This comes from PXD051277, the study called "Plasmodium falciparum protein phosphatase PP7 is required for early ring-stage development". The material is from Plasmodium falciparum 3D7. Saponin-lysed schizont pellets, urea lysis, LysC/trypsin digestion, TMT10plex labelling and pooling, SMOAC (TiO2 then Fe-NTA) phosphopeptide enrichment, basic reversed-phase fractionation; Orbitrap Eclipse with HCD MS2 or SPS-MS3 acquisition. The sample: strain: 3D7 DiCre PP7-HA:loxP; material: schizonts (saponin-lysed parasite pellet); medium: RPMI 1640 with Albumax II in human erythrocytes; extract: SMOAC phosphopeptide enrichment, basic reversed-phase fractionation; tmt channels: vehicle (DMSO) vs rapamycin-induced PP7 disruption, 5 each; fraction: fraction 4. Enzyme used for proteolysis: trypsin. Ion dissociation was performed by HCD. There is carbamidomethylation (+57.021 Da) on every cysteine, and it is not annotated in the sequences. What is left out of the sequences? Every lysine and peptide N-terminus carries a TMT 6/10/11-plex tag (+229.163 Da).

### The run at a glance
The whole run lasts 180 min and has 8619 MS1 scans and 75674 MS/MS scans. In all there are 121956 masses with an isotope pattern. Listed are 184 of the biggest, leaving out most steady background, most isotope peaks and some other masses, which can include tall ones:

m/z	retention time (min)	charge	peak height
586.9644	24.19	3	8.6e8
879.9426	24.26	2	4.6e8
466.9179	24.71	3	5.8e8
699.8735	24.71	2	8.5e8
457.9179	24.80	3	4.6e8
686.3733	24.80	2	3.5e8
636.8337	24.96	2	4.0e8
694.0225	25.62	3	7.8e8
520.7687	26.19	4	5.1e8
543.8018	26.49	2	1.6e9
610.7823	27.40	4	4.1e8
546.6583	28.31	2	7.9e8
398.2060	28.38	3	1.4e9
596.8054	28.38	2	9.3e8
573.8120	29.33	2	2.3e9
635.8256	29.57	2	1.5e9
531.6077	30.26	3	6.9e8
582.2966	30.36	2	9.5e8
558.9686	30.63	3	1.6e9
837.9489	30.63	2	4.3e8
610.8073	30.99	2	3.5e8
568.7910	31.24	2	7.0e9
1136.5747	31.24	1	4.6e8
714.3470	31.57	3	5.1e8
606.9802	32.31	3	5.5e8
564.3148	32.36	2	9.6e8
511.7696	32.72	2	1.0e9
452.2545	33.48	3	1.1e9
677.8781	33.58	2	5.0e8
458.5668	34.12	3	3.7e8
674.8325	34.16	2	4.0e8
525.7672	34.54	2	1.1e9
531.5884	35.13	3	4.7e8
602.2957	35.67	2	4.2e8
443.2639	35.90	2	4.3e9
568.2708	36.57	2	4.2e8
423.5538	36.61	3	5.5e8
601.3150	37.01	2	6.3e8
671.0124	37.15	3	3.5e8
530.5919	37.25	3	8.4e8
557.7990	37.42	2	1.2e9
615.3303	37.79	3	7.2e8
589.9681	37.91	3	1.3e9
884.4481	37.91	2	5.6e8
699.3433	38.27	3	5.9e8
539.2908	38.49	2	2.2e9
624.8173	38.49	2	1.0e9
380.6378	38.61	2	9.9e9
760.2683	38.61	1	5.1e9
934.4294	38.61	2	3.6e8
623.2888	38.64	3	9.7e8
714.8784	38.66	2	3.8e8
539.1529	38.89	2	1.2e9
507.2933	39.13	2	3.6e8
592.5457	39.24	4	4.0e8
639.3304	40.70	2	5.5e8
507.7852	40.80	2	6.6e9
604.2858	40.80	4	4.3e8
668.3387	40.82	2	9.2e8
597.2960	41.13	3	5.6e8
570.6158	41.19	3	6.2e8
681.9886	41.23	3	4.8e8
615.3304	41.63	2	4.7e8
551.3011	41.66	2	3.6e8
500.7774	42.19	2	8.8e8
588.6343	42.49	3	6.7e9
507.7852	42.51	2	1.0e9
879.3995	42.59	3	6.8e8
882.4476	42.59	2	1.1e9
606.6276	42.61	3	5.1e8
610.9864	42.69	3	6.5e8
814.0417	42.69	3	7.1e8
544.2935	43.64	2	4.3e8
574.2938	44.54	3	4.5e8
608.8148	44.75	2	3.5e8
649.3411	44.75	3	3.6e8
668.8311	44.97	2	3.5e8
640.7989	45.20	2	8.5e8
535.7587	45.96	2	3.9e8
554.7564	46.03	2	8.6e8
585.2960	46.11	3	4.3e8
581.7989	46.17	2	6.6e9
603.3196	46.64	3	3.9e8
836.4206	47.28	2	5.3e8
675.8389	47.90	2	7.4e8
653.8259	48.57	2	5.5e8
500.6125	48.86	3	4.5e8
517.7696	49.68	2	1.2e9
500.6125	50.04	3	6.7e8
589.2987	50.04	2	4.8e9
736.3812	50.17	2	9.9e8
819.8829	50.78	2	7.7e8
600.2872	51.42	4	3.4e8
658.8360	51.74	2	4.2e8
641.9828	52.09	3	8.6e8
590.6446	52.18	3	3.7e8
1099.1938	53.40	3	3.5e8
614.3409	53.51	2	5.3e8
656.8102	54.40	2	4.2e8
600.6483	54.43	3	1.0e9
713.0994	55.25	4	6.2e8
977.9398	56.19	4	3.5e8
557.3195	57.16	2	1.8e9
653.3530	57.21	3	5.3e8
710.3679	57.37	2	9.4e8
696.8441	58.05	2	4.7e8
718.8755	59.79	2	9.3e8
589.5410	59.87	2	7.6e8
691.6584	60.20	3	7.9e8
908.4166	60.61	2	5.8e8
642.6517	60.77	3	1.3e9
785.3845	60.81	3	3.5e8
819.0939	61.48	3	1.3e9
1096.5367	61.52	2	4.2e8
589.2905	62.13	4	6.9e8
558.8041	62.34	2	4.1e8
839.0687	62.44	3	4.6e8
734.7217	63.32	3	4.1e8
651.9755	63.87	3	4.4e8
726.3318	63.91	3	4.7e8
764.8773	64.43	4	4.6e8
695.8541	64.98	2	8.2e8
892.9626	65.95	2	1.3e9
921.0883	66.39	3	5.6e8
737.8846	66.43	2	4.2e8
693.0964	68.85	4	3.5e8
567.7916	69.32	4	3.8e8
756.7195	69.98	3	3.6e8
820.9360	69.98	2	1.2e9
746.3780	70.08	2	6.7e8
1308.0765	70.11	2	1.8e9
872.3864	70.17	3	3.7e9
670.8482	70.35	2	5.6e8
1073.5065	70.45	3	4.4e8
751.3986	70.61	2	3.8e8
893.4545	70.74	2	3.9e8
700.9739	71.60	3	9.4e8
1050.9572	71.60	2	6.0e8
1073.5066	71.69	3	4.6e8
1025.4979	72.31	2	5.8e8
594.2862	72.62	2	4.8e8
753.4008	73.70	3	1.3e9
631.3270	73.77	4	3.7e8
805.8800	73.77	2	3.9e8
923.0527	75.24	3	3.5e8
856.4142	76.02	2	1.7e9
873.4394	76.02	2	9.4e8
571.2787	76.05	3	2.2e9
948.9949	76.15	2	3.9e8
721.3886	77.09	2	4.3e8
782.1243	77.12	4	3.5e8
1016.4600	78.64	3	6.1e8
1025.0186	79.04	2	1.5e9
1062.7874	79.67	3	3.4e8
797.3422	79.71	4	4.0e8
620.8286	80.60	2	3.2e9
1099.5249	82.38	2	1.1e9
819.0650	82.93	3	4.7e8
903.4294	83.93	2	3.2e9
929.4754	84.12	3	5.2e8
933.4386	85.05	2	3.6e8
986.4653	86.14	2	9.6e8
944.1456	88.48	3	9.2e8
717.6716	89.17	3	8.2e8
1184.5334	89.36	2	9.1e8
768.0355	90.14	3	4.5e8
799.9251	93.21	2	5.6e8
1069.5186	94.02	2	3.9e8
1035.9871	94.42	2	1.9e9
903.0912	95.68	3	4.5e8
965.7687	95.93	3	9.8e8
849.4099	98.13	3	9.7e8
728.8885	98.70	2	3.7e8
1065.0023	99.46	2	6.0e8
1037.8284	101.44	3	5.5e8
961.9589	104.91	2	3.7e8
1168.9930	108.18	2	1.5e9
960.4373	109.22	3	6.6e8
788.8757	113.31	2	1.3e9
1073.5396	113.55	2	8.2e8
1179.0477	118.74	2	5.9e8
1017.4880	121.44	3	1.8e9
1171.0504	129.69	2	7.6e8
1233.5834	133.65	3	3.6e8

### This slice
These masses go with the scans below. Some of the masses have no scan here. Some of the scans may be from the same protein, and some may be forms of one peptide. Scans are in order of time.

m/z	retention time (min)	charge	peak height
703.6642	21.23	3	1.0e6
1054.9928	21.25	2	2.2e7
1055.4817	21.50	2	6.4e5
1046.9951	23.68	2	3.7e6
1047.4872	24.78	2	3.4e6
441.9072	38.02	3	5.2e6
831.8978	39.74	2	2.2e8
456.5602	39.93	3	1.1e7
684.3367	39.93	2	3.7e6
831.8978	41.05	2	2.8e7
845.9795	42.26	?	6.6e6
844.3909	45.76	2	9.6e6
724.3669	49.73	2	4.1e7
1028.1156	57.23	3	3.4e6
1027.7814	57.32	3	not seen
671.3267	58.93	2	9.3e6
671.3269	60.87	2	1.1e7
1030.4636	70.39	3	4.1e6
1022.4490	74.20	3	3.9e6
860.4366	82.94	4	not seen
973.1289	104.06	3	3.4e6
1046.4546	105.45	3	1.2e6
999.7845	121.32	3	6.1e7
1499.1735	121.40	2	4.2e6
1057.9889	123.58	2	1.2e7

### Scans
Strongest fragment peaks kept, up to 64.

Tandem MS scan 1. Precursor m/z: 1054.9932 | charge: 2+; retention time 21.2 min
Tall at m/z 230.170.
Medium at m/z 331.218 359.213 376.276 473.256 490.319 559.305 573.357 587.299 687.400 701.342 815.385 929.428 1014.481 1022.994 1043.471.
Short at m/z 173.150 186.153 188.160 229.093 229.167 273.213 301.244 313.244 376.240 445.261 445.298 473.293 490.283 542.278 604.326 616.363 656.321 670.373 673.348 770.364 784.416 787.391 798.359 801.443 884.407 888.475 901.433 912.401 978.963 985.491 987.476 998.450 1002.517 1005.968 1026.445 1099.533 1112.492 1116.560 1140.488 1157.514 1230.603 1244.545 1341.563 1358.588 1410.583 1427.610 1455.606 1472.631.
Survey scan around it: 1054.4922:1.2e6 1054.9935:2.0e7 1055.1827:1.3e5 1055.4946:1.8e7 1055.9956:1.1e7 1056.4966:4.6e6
Leading candidate: ENNNNNNNSNNM(+15.99)NK [almost certain, 99%]
Assignments: internal-NN (229.093); cleaved tag (230.170); a1+ (331.218); b1+ (359.213); y1+ (376.276); a2+ (445.261); b2+ (473.256); y2-NH3+ (473.293); y2+ (490.319); a3+ (559.305); y3-CH4SO+ (573.357); b3+ (587.299); a4+ (673.348); y4-CH4SO+ (687.400); b4+ (701.342); a5+ (787.391); b5-NH3+ (798.359); y5-CH4SO+ (801.443); b5+ (815.385); y6-CH4SO+ (888.475); a6+ (901.433); b6-NH3+ (912.401); b6+ (929.428); y7-CH4SO+ (1002.517); precursor-CH4SO++ (1022.994); b7-NH3+ (1026.445); b7+ (1043.471); y8-CH4SO+ (1116.560); b8-NH3+ (1140.488); b8+ (1157.514); y9-CH4SO+ (1230.603); b9+ (1244.545); b10-NH3+ (1341.563); b10+ (1358.588); b11-NH3+ (1455.606); b11+ (1472.631)

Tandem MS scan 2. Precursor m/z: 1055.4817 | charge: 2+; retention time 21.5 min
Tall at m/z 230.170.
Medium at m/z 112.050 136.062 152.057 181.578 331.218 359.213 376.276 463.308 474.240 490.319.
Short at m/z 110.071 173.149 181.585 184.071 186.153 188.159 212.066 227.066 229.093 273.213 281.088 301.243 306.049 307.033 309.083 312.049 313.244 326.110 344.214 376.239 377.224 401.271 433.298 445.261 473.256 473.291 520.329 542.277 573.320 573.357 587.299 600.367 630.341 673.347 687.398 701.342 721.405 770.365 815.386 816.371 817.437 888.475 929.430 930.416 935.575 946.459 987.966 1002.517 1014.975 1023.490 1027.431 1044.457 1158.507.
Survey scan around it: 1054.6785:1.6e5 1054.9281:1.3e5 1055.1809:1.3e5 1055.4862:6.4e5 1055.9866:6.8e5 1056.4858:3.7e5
Leading candidate: ENNNN(+0.98)NNNSNNM(+15.99)NK [about even, 40%] or ENNNNNN(+0.98)NSNNM(+15.99)NK [less likely, 35%] or ENNNNN(+0.98)NNSNNM(+15.99)NK [less likely, 20%]
Assignments for the leading candidate: cleaved tag (230.170); a1+ (331.218); b1+ (359.213); y1+ (376.276); a2+ (445.261); b2+ (473.256); y2-NH3+ (473.291); y2+ (490.319); y3-CH4SO+ (573.357); b3+ (587.299); a4+ (673.347); y4-CH4SO+ (687.398); b4+ (701.342); b5+ (816.371); y6-CH4SO+ (888.475); b6+ (930.416); y7-CH4SO+ (1002.517); precursor-CH4SO++ (1023.490); b7-NH3+ (1027.431); b7+ (1044.457); b8+ (1158.507)

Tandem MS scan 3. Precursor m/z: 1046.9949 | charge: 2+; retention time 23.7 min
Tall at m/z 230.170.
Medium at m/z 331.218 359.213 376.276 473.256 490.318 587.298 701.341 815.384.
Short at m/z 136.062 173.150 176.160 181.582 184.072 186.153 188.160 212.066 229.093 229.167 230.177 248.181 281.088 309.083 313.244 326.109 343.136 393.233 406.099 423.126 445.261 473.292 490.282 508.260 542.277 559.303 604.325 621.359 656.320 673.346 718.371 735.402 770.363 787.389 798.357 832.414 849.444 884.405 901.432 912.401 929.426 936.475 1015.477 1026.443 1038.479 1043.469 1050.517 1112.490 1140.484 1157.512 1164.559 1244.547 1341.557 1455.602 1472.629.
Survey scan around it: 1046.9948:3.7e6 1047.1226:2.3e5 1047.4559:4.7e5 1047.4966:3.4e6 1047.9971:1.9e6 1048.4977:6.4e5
Relative to scan 1, the neutral mass is about 16.00 Da lighter. The peaks in common include scan 1's b5+, b6+, b7+, b8+, b9+, b11+, y1+ and y2+.
Leading candidate: ENNNNNNNSNNMNK [almost certain, 99%]
Assignments: internal-NN (229.093); cleaved tag (230.170); a1+ (331.218); internal-NNN (343.136); b1+ (359.213); y1+ (376.276); a2+ (445.261); b2+ (473.256); y2-NH3+ (473.292); y2+ (490.318); a3+ (559.303); b3+ (587.298); y3+ (621.359); a4+ (673.346); b4+ (701.341); y4-NH3+ (718.371); y4+ (735.402); a5+ (787.389); b5-NH3+ (798.357); b5+ (815.384); y5-NH3+ (832.414); y5+ (849.444); a6+ (901.432); b6-NH3+ (912.401); b6+ (929.426); y6+ (936.475); a7+ (1015.477); b7-NH3+ (1026.443); precursor-NH3++ (1038.479); b7+ (1043.469); y7+ (1050.517); b8-NH3+ (1140.484); b8+ (1157.512); y8+ (1164.559); b9+ (1244.547); b10-NH3+ (1341.557); b11-NH3+ (1455.602); b11+ (1472.629)

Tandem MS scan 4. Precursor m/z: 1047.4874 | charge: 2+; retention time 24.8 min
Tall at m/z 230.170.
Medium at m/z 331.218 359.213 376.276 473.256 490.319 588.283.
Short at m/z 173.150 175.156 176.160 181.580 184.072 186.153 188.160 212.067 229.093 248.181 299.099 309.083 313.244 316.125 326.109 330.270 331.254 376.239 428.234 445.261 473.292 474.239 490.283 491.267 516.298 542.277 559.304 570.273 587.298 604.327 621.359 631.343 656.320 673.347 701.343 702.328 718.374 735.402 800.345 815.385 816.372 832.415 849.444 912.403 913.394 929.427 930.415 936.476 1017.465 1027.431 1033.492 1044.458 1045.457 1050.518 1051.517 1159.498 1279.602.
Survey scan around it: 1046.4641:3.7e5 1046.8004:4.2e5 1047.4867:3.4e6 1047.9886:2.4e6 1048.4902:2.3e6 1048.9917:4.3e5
Leading candidate: ENNNNNN(+0.98)NSNNMNK [less likely, 35%] or ENNNNN(+0.98)NNSNNMNK [less likely, 25%] or ENN(+0.98)NNNNNSNNMNK [less likely, 15%] or ENNN(+0.98)NNNNSNNMNK [less likely, 10%] or another sequence or form [less likely, 15%]
Assignments for the leading candidate: internal-NN (229.093); cleaved tag (230.170); internal-NSN (316.125); a1+ (331.218); b1+ (359.213); y1+ (376.276); a2+ (445.261); b2+ (473.256); y2-NH3+ (473.292); y2+ (490.319); a3+ (559.304); b3-NH3+ (570.273); b3+ (587.298); y3-NH3+ (604.327); y3+ (621.359); a4+ (673.347); b4+ (701.343); y4-NH3+ (718.374); y4+ (735.402); b5+ (815.385); y5-NH3+ (832.415); y5+ (849.444); b6-NH3+ (912.403); b6+ (929.427); y6+ (936.476); b7-NH3+ (1027.431); y7-NH3+ (1033.492); b7+ (1044.458); b7+ 13C (1045.457); y7+ (1050.518); y7+ 13C (1051.517)

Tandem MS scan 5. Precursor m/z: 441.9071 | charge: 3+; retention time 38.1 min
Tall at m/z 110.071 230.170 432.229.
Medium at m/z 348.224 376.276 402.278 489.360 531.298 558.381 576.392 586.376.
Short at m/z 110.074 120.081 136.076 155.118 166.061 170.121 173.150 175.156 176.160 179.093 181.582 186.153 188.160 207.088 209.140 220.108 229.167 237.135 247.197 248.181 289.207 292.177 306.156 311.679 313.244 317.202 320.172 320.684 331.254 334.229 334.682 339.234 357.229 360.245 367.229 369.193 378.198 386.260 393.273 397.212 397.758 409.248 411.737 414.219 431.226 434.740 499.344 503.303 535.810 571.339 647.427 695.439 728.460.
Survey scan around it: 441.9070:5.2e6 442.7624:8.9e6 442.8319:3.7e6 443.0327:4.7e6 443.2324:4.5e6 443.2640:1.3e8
Leading candidate: SDVHS(+79.97)LK [almost certain, 99%]
Assignments: immonium H (110.071); internal-VH-CO (209.140); cleaved tag (230.170); internal-VH (237.135); a1+ (289.207); b1+ (317.202); y3-NH3++ (320.172); b4++ (334.682); y4-H3PO4++ (348.224); b5-H3PO4++ (369.193); y1+ (376.276); y4++ (397.212); y5-H3PO4++ (397.758); precursor-H3PO4+++ (409.248); b2-H2O+ (414.219); b2+ (432.229); y2+ (489.360); a3+ (503.303); b3+ (531.298); y3-H3PO4+ (558.381); y4-H3PO4+ (695.439)

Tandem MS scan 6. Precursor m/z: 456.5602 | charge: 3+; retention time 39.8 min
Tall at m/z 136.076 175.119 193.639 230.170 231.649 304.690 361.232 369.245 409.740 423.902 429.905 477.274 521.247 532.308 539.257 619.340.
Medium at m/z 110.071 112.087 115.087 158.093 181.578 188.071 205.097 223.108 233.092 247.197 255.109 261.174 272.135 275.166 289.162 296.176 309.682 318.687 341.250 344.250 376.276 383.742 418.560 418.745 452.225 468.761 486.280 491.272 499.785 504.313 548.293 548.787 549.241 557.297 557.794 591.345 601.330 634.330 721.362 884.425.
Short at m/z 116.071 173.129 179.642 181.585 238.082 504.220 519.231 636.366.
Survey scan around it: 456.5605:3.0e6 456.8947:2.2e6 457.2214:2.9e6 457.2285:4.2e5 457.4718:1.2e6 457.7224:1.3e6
Leading candidate: RYSIS(+79.97)YNR [almost certain, 99%]
Assignments: immonium R-NH3 (112.087); immonium Y (136.076); y1-NH3+ (158.093); y1+ (175.119); b1++ (193.639); cleaved tag (230.170); y2-NH3+ (272.135); y2+ (289.162); b3-H2O++ (309.682); b3++ (318.687); b5-H3PO4++ (409.740); precursor-H3PO4+++ (423.902); y3+ (452.225); b6-H3PO4++ (491.272); y4-H3PO4+ (521.247); b2-NH3+ (532.308); b7-H3PO4++ (548.293); b3-NH3+ (619.340); y5-H3PO4+ (634.330); b3+ (636.366); y6-H3PO4+ (721.362); y7-H3PO4+ (884.425)

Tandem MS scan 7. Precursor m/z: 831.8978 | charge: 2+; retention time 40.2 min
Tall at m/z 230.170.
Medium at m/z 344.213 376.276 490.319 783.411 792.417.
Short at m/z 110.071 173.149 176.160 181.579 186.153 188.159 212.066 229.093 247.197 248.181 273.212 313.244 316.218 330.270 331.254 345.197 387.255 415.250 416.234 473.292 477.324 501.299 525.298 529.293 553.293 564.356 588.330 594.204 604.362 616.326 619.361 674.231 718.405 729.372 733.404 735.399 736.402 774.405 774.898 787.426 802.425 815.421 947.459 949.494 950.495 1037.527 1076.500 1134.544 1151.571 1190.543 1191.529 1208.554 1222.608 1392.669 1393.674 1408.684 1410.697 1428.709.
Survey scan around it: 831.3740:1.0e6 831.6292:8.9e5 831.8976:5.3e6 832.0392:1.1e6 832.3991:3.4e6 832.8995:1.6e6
Leading candidate: NANSFS(+79.97)NENK [almost certain, 99%]
Assignments: cleaved tag (230.170); a1+ (316.218); b1+ (344.213); y1+ (376.276); a2+ (387.255); b2+ (415.250); y2-NH3+ (473.292); y2+ (490.319); a3+ (501.299); b3+ (529.293); a4+ (588.330); b4+ (616.326); y3+ (619.361); y4+ (733.404); y5-H3PO4+ (802.425); y6-H3PO4+ (949.494)

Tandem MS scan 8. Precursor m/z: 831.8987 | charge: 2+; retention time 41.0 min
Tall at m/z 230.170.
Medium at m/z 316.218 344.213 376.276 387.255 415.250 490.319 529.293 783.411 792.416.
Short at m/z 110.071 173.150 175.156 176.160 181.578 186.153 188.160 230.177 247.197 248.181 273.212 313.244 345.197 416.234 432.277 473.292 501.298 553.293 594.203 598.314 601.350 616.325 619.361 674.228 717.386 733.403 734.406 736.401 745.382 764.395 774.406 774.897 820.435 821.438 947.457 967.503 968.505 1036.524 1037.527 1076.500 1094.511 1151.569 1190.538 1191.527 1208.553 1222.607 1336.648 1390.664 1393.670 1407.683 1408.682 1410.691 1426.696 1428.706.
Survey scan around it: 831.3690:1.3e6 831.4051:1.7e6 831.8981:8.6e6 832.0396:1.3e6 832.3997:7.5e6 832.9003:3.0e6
The same precursor as scan 7. A modification may sit on another residue here, which would move the fragments between the two sites. The peaks in common include scan 7's b1+, b2+, b3+, y1+, y2+, y3+ and y4+.
Leading candidate: NANS(+79.97)FSNENK [almost certain, 98%]
Assignments: cleaved tag (230.170); a1+ (316.218); b1+ (344.213); y1+ (376.276); a2+ (387.255); b2+ (415.250); y2-NH3+ (473.292); y2+ (490.319); a3+ (501.298); b3+ (529.293); b4-H3PO4+ (598.314); y3-H2O+ (601.350); y3+ (619.361); y4+ (733.403); b5-H3PO4+ (745.382); y5+ (820.435); y6+ (967.503); y7-H3PO4+ (1036.524)

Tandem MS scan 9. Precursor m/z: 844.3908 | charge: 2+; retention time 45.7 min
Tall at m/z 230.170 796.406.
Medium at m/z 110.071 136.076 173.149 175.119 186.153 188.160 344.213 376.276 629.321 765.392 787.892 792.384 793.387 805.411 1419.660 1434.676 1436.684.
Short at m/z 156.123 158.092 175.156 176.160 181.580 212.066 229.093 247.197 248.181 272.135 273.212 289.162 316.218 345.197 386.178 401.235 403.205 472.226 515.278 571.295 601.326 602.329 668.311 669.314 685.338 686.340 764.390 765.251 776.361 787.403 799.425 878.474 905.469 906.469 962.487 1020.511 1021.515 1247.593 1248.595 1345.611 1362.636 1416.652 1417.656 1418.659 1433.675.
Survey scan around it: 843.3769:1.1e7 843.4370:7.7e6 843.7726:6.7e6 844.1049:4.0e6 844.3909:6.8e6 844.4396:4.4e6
Leading candidate: NGNNYINVS(+79.97)NNR [almost certain, 99%]
Assignments: immonium Y (136.076); y1-NH3+ (158.092); y1+ (175.119); cleaved tag (230.170); y2-NH3+ (272.135); y2+ (289.162); a1+ (316.218); b1+ (344.213); y3-NH3+ (386.178); b2+ (401.235); y3+ (403.205); y4-H3PO4+ (472.226); b3+ (515.278); y5-H3PO4+ (571.295); a4+ (601.326); b4+ (629.321); y6-H3PO4+ (685.338); a5+ (764.390); b5+ (792.384); b6+ (905.469)

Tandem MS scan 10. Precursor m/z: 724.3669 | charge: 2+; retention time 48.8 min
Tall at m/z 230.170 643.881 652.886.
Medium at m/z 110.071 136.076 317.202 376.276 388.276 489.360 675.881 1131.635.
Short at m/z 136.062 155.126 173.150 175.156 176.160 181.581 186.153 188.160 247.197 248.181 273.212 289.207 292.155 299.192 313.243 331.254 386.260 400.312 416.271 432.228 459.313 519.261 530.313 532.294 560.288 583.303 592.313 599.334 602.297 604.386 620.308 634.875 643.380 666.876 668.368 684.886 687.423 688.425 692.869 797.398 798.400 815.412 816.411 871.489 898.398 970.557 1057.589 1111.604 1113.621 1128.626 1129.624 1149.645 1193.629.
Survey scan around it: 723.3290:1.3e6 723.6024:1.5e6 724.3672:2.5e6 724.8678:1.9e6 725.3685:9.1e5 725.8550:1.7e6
Leading candidate: SVNS(+79.97)M(+15.99)DIK [almost certain, 99%]
Assignments: cleaved tag (230.170); a1+ (289.207); b1+ (317.202); y1+ (376.276); a2+ (388.276); b2+ (416.271); y2+ (489.360); b3+ (530.313); b4-H3PO4+ (599.334); y3+ (604.386); y4-CH4SO+ (687.423)

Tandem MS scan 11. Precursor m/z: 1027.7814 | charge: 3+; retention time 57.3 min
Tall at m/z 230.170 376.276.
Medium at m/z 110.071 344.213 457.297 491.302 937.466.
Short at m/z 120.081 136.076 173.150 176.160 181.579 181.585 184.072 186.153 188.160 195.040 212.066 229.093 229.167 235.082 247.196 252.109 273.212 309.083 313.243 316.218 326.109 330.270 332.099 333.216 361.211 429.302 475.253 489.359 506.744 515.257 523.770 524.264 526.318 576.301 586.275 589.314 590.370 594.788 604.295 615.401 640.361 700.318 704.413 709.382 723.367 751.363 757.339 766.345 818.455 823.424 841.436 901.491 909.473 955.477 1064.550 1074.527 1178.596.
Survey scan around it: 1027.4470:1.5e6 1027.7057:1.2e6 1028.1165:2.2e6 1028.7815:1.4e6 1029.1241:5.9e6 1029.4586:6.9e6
Leading candidate: NLS(+79.97)NSNNHNNNNINY(+79.97)M(+15.99)NNVDK [highly likely, 85%] or NLSNS(+79.97)NNHNNNNINY(+79.97)M(+15.99)NNVDK [less likely, 10%]
Assignments for the leading candidate: immonium H (110.071); immonium Y (136.076); cleaved tag (230.170); a1+ (316.218); b1+ (344.213); y1+ (376.276); a2+ (429.302); b2+ (457.297); y2+ (491.302); b3-H3PO4+ (526.318); y3+ (590.370); b4-H3PO4+ (640.361); y4+ (704.413); y10-H2O++ (766.345); y5+ (818.455); b6-H3PO4+ (841.436); y6-CH4SO+ (901.491); b7-H3PO4+ (955.477)

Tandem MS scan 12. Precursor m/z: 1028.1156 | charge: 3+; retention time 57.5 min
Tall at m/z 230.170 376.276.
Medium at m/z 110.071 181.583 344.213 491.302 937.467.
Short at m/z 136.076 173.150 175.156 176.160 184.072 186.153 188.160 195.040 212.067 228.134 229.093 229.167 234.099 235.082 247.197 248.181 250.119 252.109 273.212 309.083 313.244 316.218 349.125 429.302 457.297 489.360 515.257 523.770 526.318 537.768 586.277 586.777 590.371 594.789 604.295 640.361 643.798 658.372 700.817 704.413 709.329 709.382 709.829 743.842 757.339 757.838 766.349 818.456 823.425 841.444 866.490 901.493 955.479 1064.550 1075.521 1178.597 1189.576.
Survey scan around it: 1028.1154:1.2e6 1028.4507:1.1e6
Leading candidate: NLSNS(+79.97)NNHNNNNINY(+79.97)M(+15.99)NNVDK isolated at M+1 [more likely than not, 65%] or NLS(+79.97)NSNNHNNNNINY(+79.97)M(+15.99)NNVDK isolated at M+1 [less likely, 30%]
Assignments for the leading candidate: immonium H (110.071); immonium Y (136.076); internal-NI (228.134); internal-NN (229.093); cleaved tag (230.170); internal-NH (252.109); a1+ (316.218); b1+ (344.213); y1+ (376.276); a2+ (429.302); b2+ (457.297); y2+ (491.302); b3-H2O+ (526.318); y3+ (590.371); b4-H2O+ (640.361); b4+ (658.372); y4+ (704.413); y9-H2O++ (709.329); y9-H2O++ 13C (709.829); y10-H2O++ (766.349); y5+ (818.456); b6-H3PO4+ (841.444); y6-CH4SO+ (901.493); b7-H3PO4+ (955.479)

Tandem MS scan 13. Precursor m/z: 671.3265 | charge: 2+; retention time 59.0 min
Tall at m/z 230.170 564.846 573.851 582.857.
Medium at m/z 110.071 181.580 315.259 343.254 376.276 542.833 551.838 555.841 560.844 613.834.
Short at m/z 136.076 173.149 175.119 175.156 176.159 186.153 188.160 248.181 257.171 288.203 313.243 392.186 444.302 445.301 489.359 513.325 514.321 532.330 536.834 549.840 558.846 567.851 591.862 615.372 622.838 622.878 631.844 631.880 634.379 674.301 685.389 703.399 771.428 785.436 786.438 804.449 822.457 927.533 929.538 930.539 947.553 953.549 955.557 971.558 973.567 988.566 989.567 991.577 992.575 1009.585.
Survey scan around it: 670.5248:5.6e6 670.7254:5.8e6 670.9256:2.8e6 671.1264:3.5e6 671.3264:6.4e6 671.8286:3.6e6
Leading candidate: ITS(+79.97)TSS(+79.97)K [about even, 55%] or ITST(+79.97)SS(+79.97)K [less likely, 15%] or ITS(+79.97)TS(+79.97)SK [less likely, 10%] or another sequence or form [less likely, 20%]
Assignments for the leading candidate: cleaved tag (230.170); a1+ (315.259); b1+ (343.254); y1+ (376.276); b2+ (444.302); y2-H3PO4+ (445.301); b3-H3PO4+ (513.325); y3-H3PO4+ (532.330)

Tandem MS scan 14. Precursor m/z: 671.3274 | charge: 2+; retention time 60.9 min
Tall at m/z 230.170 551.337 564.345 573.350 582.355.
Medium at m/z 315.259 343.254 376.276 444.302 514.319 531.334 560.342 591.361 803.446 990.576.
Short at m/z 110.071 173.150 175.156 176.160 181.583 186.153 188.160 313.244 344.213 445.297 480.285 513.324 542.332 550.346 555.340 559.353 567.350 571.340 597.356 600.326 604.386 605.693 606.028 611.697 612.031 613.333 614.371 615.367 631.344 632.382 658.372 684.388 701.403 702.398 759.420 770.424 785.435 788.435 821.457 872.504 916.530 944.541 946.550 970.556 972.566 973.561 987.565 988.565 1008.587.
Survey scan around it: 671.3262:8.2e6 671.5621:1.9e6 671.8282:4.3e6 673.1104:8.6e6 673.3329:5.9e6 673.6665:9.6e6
Leading candidate: ITSTS(+79.97)S(+79.97)K [highly likely, 85%] or ITST(+79.97)SS(+79.97)K [less likely, 10%]
Assignments for the leading candidate: cleaved tag (230.170); a1+ (315.259); b1+ (343.254); y1+ (376.276); b2+ (444.302); y2-H3PO4+ (445.297); b3-H2O+ (513.324); b3+ (531.334); a4+ (604.386); b4-H2O+ (614.371); b4+ (632.382); b5-H3PO4+ (701.403)

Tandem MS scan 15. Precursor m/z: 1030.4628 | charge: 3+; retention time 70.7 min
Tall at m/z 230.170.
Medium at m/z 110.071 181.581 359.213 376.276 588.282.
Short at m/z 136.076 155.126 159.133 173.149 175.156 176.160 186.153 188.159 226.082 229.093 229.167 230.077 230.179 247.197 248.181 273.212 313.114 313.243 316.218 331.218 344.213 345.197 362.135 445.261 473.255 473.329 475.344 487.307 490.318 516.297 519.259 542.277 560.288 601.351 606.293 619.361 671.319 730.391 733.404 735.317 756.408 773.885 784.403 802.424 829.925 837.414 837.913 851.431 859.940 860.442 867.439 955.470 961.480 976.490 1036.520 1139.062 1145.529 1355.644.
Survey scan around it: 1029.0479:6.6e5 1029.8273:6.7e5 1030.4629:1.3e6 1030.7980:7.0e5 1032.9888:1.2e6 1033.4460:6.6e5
Compared with scan 8, the neutral mass is about 1426.58 Da heavier. Shared peaks include scan 8's y1+, y2+, y3+ and y4+.
Leading candidate: ENDM(+15.99)IM(+15.99)YDINRNANSFS(+79.97)NENK [highly likely, 85%] or ENDM(+15.99)IM(+15.99)YDINRNANS(+79.97)FSNENK [less likely, 10%]
Assignments for the leading candidate: immonium Y (136.076); cleaved tag (230.170); a1+ (331.218); b1+ (359.213); y1+ (376.276); a2+ (445.261); b2+ (473.255); y2+ (490.318); a3+ (560.288); b3+ (588.282); y3-H2O+ (601.351); y3+ (619.361); b4-CH4SO+ (671.319); y4+ (733.404); b4+ (735.317); b5-CH4SO+ (784.403); y5-H3PO4+ (802.424); y13-H3PO4++ (859.940); y13-H3PO4++ 13C (860.442); y7-H3PO4+ (1036.520)

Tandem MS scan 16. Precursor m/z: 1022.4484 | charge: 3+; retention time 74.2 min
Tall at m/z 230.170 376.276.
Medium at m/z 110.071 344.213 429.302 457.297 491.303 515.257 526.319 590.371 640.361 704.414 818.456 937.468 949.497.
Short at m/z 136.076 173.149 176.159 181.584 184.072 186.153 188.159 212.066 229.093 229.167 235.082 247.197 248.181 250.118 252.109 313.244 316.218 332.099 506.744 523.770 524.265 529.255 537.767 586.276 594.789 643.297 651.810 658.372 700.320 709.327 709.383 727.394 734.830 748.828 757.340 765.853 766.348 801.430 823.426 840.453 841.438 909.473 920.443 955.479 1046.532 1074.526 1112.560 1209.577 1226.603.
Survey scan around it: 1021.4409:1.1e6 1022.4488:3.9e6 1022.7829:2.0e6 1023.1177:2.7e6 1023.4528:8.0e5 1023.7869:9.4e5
Leading candidate: NLSNS(+79.97)NNHNNNNINY(+79.97)MNNVDK [about even, 50%] or NLS(+79.97)NS(+79.97)NNHNNNNINYMNNVDK [less likely, 25%] or NLS(+79.97)NSNNHNNNNINY(+79.97)MNNVDK [less likely, 25%]
Assignments for the leading candidate: immonium H (110.071); immonium Y (136.076); internal-NN (229.093); cleaved tag (230.170); internal-NH (252.109); a1+ (316.218); b1+ (344.213); y1+ (376.276); a2+ (429.302); b2+ (457.297); y2+ (491.303); b3-H2O+ (526.319); y3+ (590.371); b4-H2O+ (640.361); b4+ (658.372); y4+ (704.414); b5-H3PO4+ (727.394); y5-NH3+ (801.430); y5+ (818.456); b6-H3PO4+ (841.438); y6+ (949.497); b7-H3PO4+ (955.479)

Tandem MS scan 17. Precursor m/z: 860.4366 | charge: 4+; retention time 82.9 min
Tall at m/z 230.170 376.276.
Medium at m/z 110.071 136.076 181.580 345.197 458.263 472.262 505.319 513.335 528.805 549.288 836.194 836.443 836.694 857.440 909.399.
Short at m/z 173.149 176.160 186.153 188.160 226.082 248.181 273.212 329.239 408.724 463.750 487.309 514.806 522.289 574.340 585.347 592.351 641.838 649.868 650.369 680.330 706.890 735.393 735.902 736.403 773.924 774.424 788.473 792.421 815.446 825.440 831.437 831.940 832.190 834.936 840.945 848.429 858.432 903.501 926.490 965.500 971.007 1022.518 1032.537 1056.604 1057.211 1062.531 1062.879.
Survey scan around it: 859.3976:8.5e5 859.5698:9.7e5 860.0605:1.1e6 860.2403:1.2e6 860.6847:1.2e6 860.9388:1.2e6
Leading candidate: VNRENTILENGNEINVNREDT(+79.97)ISEK [about even, 60%] or VNRENTILENGNEINVNREDTIS(+79.97)EK [about even, 40%]
Assignments for the leading candidate: cleaved tag (230.170); b1+ (329.239); y1+ (376.276); b6-NH3++ (463.750); b6++ (472.262); y2-H2O+ (487.309); y2+ (505.319); b7++ (528.805); y3-H2O+ (574.340); b8++ (585.347); y3+ (592.351); b9++ (649.868); b9++ 13C (650.369); b10++ (706.890); b11++ (735.393); b11++ 13C (735.902); b11++ 13C2 (736.403); y5-H3PO4+ (788.473); b12++ (792.421); b5-NH3+ (825.440); b13-NH3++ (848.429); y6-H3PO4+ (903.501); b6-NH3+ (926.490); y7-H3PO4+ (1032.537); b7+ (1056.604)

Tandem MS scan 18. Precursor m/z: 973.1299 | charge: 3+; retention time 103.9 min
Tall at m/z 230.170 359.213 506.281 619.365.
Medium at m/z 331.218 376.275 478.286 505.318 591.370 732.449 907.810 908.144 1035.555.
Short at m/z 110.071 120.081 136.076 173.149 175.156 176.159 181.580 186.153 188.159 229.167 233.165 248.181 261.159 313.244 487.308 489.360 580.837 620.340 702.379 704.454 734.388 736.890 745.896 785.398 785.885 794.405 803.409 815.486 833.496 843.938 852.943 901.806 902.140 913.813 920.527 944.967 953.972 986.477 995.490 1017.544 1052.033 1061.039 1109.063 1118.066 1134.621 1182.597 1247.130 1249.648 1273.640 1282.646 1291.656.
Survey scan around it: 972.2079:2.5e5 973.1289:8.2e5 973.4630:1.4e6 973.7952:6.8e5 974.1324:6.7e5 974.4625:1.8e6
Leading candidate: EFIITSDVDS(+79.97)NEKS(+79.97)NDEK [almost certain, 99%]
Assignments: immonium F (120.081); cleaved tag (230.170); internal-FI-CO (233.165); internal-FI (261.159); a1+ (331.218); b1+ (359.213); y1+ (376.275); a2+ (478.286); y2-H2O+ (487.308); y2+ (505.318); b2+ (506.281); y6-H3PO4++ (580.837); a3+ (591.370); b3+ (619.365); y3+ (620.340); y8-H3PO4++ (702.379); a4+ (704.454); b4+ (732.449); y4+ (734.388); y9-H3PO4++ (785.885); y5-H3PO4+ (803.409); b5-H2O+ (815.486); b5+ (833.496); b6+ (920.527); b7-H2O+ (1017.544); b7+ (1035.555); b8+ (1134.621); b9+ (1249.648)

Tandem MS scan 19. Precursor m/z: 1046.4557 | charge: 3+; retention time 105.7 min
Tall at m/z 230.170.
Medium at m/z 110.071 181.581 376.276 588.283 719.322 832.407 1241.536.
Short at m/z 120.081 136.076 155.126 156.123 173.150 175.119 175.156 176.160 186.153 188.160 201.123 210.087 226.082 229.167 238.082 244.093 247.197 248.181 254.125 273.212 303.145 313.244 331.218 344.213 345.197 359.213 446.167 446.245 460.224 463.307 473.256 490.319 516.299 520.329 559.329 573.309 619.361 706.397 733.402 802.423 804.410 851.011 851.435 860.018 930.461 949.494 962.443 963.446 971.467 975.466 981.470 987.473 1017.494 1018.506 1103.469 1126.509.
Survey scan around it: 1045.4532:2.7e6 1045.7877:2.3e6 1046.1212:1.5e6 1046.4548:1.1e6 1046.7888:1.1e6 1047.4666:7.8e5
Against scan 15, the neutral mass is about 47.98 Da heavier. The peaks in common include that scan's b1+, b2+, b3+, y1+, y2+, y3+ and y4+.
Leading candidate: ENDMIMYDINRNANS(+79.97)FS(+79.97)NENK [almost certain, 99%]
Assignments: immonium F (120.081); immonium Y (136.076); cleaved tag (230.170); a1+ (331.218); b1+ (359.213); y1+ (376.276); b2+ (473.256); y2+ (490.319); b3+ (588.283); y3+ (619.361); b4+ (719.322); y4+ (733.402); y5-H3PO4+ (802.423); a5+ (804.410); b5+ (832.407); y6-H3PO4+ (949.494); b14++ (962.443); b6+ (963.446); b7+ (1126.509); b8+ (1241.536)

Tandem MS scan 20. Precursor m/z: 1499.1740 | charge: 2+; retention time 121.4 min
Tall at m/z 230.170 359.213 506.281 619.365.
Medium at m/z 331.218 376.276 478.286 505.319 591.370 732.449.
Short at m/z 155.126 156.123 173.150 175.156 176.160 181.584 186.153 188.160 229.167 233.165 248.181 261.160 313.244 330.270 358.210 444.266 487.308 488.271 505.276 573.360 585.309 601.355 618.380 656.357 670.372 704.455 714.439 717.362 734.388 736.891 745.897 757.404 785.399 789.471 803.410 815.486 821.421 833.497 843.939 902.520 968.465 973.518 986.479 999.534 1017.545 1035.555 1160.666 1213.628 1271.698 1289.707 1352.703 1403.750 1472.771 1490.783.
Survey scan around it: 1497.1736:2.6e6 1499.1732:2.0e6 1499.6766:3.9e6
Relative to scan 18, this peptide measures about 79.97 Da heavier. The peaks in common include scan 18's b1+, b2+, b3+, b4+, b5+, y1+, y2+ and y4+.
Leading candidate: EFIITS(+79.97)DVDS(+79.97)NEKS(+79.97)NDEK [about even, 55%] or another sequence or form [about even, 45%]
Assignments: cleaved tag (230.170); internal-FI-CO (233.165); internal-FI (261.160); a1+ (331.218); b1+ (359.213); y1+ (376.276); a2+ (478.286); y2-H2O+ (487.308); b2-H2O+ (488.271); y2+ (505.319); b2+ (506.281); a3+ (591.370); b3-H2O+ (601.355); b3+ (619.365); a4+ (704.455); b4-H2O+ (714.439); y4-NH3+ (717.362); b4+ (732.449); y4+ (734.388); y5-H3PO4+ (803.410); b5-H2O+ (815.486); b5+ (833.497); b6-H3PO4+ (902.520); b7-H3PO4+ (1017.545); y6-H3PO4+ (1160.666); y7-H3PO4+ (1289.707); y8-H3PO4+ (1403.750)

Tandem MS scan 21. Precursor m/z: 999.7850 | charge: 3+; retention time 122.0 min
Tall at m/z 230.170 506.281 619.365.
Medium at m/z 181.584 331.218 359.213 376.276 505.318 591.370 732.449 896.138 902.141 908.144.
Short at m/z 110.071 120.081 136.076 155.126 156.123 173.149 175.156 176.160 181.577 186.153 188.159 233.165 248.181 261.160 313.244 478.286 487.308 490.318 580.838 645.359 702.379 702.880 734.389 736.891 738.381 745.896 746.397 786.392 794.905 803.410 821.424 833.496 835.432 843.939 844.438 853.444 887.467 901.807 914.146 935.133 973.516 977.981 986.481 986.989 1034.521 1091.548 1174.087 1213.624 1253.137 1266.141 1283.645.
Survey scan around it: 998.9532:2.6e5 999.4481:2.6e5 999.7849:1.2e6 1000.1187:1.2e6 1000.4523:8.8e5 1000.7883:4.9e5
Against scan 18, this peptide measures about 79.97 Da heavier. The peaks in common include that scan's b1+, b2+, b3+, b4+, b5+, y1+, y2+ and y4+.
Leading candidate: EFIITS(+79.97)DVDS(+79.97)NEKS(+79.97)NDEK [more likely than not, 65%] or EFIIT(+79.97)S(+79.97)DVDSNEKS(+79.97)NDEK [less likely, 30%]
Assignments for the leading candidate: immonium F (120.081); cleaved tag (230.170); internal-FI-CO (233.165); internal-FI (261.160); a1+ (331.218); b1+ (359.213); y1+ (376.276); a2+ (478.286); y2-H2O+ (487.308); y2+ (505.318); b2+ (506.281); y6-H3PO4++ (580.838); a3+ (591.370); b3+ (619.365); y7-H3PO4++ (645.359); y8-H3PO4++ (702.379); y8-H3PO4++ 13C (702.880); b4+ (732.449); y4+ (734.389); y5-H3PO4+ (803.410); b5+ (833.496)

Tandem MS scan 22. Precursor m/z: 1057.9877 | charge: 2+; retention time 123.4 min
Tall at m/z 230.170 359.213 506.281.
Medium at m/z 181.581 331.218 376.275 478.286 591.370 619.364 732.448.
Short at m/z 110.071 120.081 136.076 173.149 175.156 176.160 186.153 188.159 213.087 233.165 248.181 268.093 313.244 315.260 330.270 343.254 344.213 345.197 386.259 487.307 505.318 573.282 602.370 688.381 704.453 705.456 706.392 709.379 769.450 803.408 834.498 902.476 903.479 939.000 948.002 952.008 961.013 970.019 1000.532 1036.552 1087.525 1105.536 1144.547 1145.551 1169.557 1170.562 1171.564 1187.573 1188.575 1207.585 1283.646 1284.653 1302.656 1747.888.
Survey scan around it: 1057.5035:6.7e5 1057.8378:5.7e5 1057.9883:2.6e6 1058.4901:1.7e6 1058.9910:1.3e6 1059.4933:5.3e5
Relative to scan 18, this peptide measures about 802.41 Da lighter. Recurring here: scan 18's b1+, b2+, b3+, b4+, y1+ and y2+.
Leading candidate: EFIITS(+79.97)DVDS(+79.97)NEK [about even, 50%] or EFIIT(+79.97)SDVDS(+79.97)NEK [about even, 40%]
Assignments for the leading candidate: immonium F (120.081); cleaved tag (230.170); a1+ (331.218); b1+ (359.213); y1+ (376.275); a2+ (478.286); y2-H2O+ (487.307); y2+ (505.318); b2+ (506.281); a3+ (591.370); b3+ (619.364); y4-H3PO4+ (688.381); a4+ (704.453); b4+ (732.448); y5-H3PO4+ (803.408); y6-H3PO4+ (902.476)

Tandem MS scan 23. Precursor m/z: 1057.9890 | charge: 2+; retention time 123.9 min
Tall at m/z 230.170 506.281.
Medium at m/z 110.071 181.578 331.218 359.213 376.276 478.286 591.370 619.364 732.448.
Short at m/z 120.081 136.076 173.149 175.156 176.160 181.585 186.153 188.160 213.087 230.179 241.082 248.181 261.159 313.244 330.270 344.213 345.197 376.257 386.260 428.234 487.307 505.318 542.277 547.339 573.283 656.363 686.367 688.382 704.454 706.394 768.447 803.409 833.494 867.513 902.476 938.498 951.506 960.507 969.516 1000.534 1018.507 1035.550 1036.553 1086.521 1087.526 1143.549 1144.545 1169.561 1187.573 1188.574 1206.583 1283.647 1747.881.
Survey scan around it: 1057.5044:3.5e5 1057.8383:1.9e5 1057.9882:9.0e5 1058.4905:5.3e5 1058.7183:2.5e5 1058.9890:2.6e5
Against scan 18, this peptide measures about 802.40 Da lighter. The peaks in common include scan 18's b1+, b2+, b3+, b4+, b5+, y1+ and y2+.
Leading candidate: EFIITS(+79.97)DVDS(+79.97)NEK [highly likely, 95%]
Assignments: immonium F (120.081); cleaved tag (230.170); internal-FI (261.159); a1+ (331.218); b1+ (359.213); y1+ (376.276); a2+ (478.286); y2-H2O+ (487.307); y2+ (505.318); b2+ (506.281); a3+ (591.370); b3+ (619.364); y4-H3PO4+ (688.382); a4+ (704.454); b4+ (732.448); y5-H3PO4+ (803.409); b5+ (833.494); y6-H3PO4+ (902.476)

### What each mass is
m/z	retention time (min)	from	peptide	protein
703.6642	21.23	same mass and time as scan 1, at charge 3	ENNNNNNNSNNM(+15.99)NK	Uncharacterized protein (Q8IJP6)
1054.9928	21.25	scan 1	ENNNNNNNSNNM(+15.99)NK	Uncharacterized protein (Q8IJP6)
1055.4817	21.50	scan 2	ENNNN(+0.98)NNNSNNM(+15.99)NK (site uncertain)	Uncharacterized protein (Q8IJP6)
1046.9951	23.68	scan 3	ENNNNNNNSNNMNK	Uncharacterized protein (Q8IJP6)
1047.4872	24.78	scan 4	ENNNNNN(+0.98)NSNNMNK (site uncertain)	Uncharacterized protein (Q8IJP6)
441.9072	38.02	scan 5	SDVHS(+79.97)LK	Uncharacterized protein (Q8IJP6)
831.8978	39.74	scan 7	NANSFS(+79.97)NENK	Uncharacterized protein (Q8IJP6)
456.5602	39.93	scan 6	RYSIS(+79.97)YNR	Uncharacterized protein (Q8IJP6)
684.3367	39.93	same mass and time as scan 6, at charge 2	RYSIS(+79.97)YNR	Uncharacterized protein (Q8IJP6)
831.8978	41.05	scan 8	NANS(+79.97)FSNENK	Uncharacterized protein (Q8IJP6)
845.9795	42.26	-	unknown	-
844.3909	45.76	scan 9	NGNNYINVS(+79.97)NNR	Uncharacterized protein (Q8IJP6)
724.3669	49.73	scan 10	SVNS(+79.97)M(+15.99)DIK	Uncharacterized protein (Q8IJP6)
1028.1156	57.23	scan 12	NLSNS(+79.97)NNHNNNNINY(+79.97)M(+15.99)NNVDK isolated at M+1 (site uncertain)	Uncharacterized protein (Q8IJP6)
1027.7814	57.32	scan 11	NLS(+79.97)NSNNHNNNNINY(+79.97)M(+15.99)NNVDK (site uncertain)	Uncharacterized protein (Q8IJP6)
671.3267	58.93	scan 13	ITS(+79.97)TSS(+79.97)K (site uncertain)	Uncharacterized protein (Q8IJP6)
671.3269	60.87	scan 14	ITSTS(+79.97)S(+79.97)K (site uncertain)	Uncharacterized protein (Q8IJP6)
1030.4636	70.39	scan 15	ENDM(+15.99)IM(+15.99)YDINRNANSFS(+79.97)NENK (site uncertain)	Uncharacterized protein (Q8IJP6)
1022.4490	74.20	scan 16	NLSNS(+79.97)NNHNNNNINY(+79.97)MNNVDK (site uncertain)	Uncharacterized protein (Q8IJP6)
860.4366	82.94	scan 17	VNRENTILENGNEINVNREDT(+79.97)ISEK (site uncertain)	Uncharacterized protein (Q8IJP6)
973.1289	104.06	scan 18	EFIITSDVDS(+79.97)NEKS(+79.97)NDEK	Uncharacterized protein (Q8IJP6)
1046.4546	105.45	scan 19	ENDMIMYDINRNANS(+79.97)FS(+79.97)NENK	Uncharacterized protein (Q8IJP6)
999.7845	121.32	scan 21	EFIITS(+79.97)DVDS(+79.97)NEKS(+79.97)NDEK (site uncertain)	Uncharacterized protein (Q8IJP6)
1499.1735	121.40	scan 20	EFIITS(+79.97)DVDS(+79.97)NEKS(+79.97)NDEK (uncertain)	Uncharacterized protein (Q8IJP6), if the peptide is right
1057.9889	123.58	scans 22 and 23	EFIITS(+79.97)DVDS(+79.97)NEK	Uncharacterized protein (Q8IJP6)

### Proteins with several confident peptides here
- Scans 1, 2, 3, 4, 5, 6, 7, 8, 9, 10, 11, 12, 13, 14, 15, 16, 17, 18, 19, 21, 22 and 23: 12 peptides of Uncharacterized protein (PF3D7_1014900, Q8IJP6). These scans cover residues 979-996, 1101-1108, 1218-1238, 1426-1432, 1443-1467, 1518-1525, 1566-1572, 1804-1817, 1858-1869 and 1998-2018 of its 2279 residues. Scan 20 may belong here too.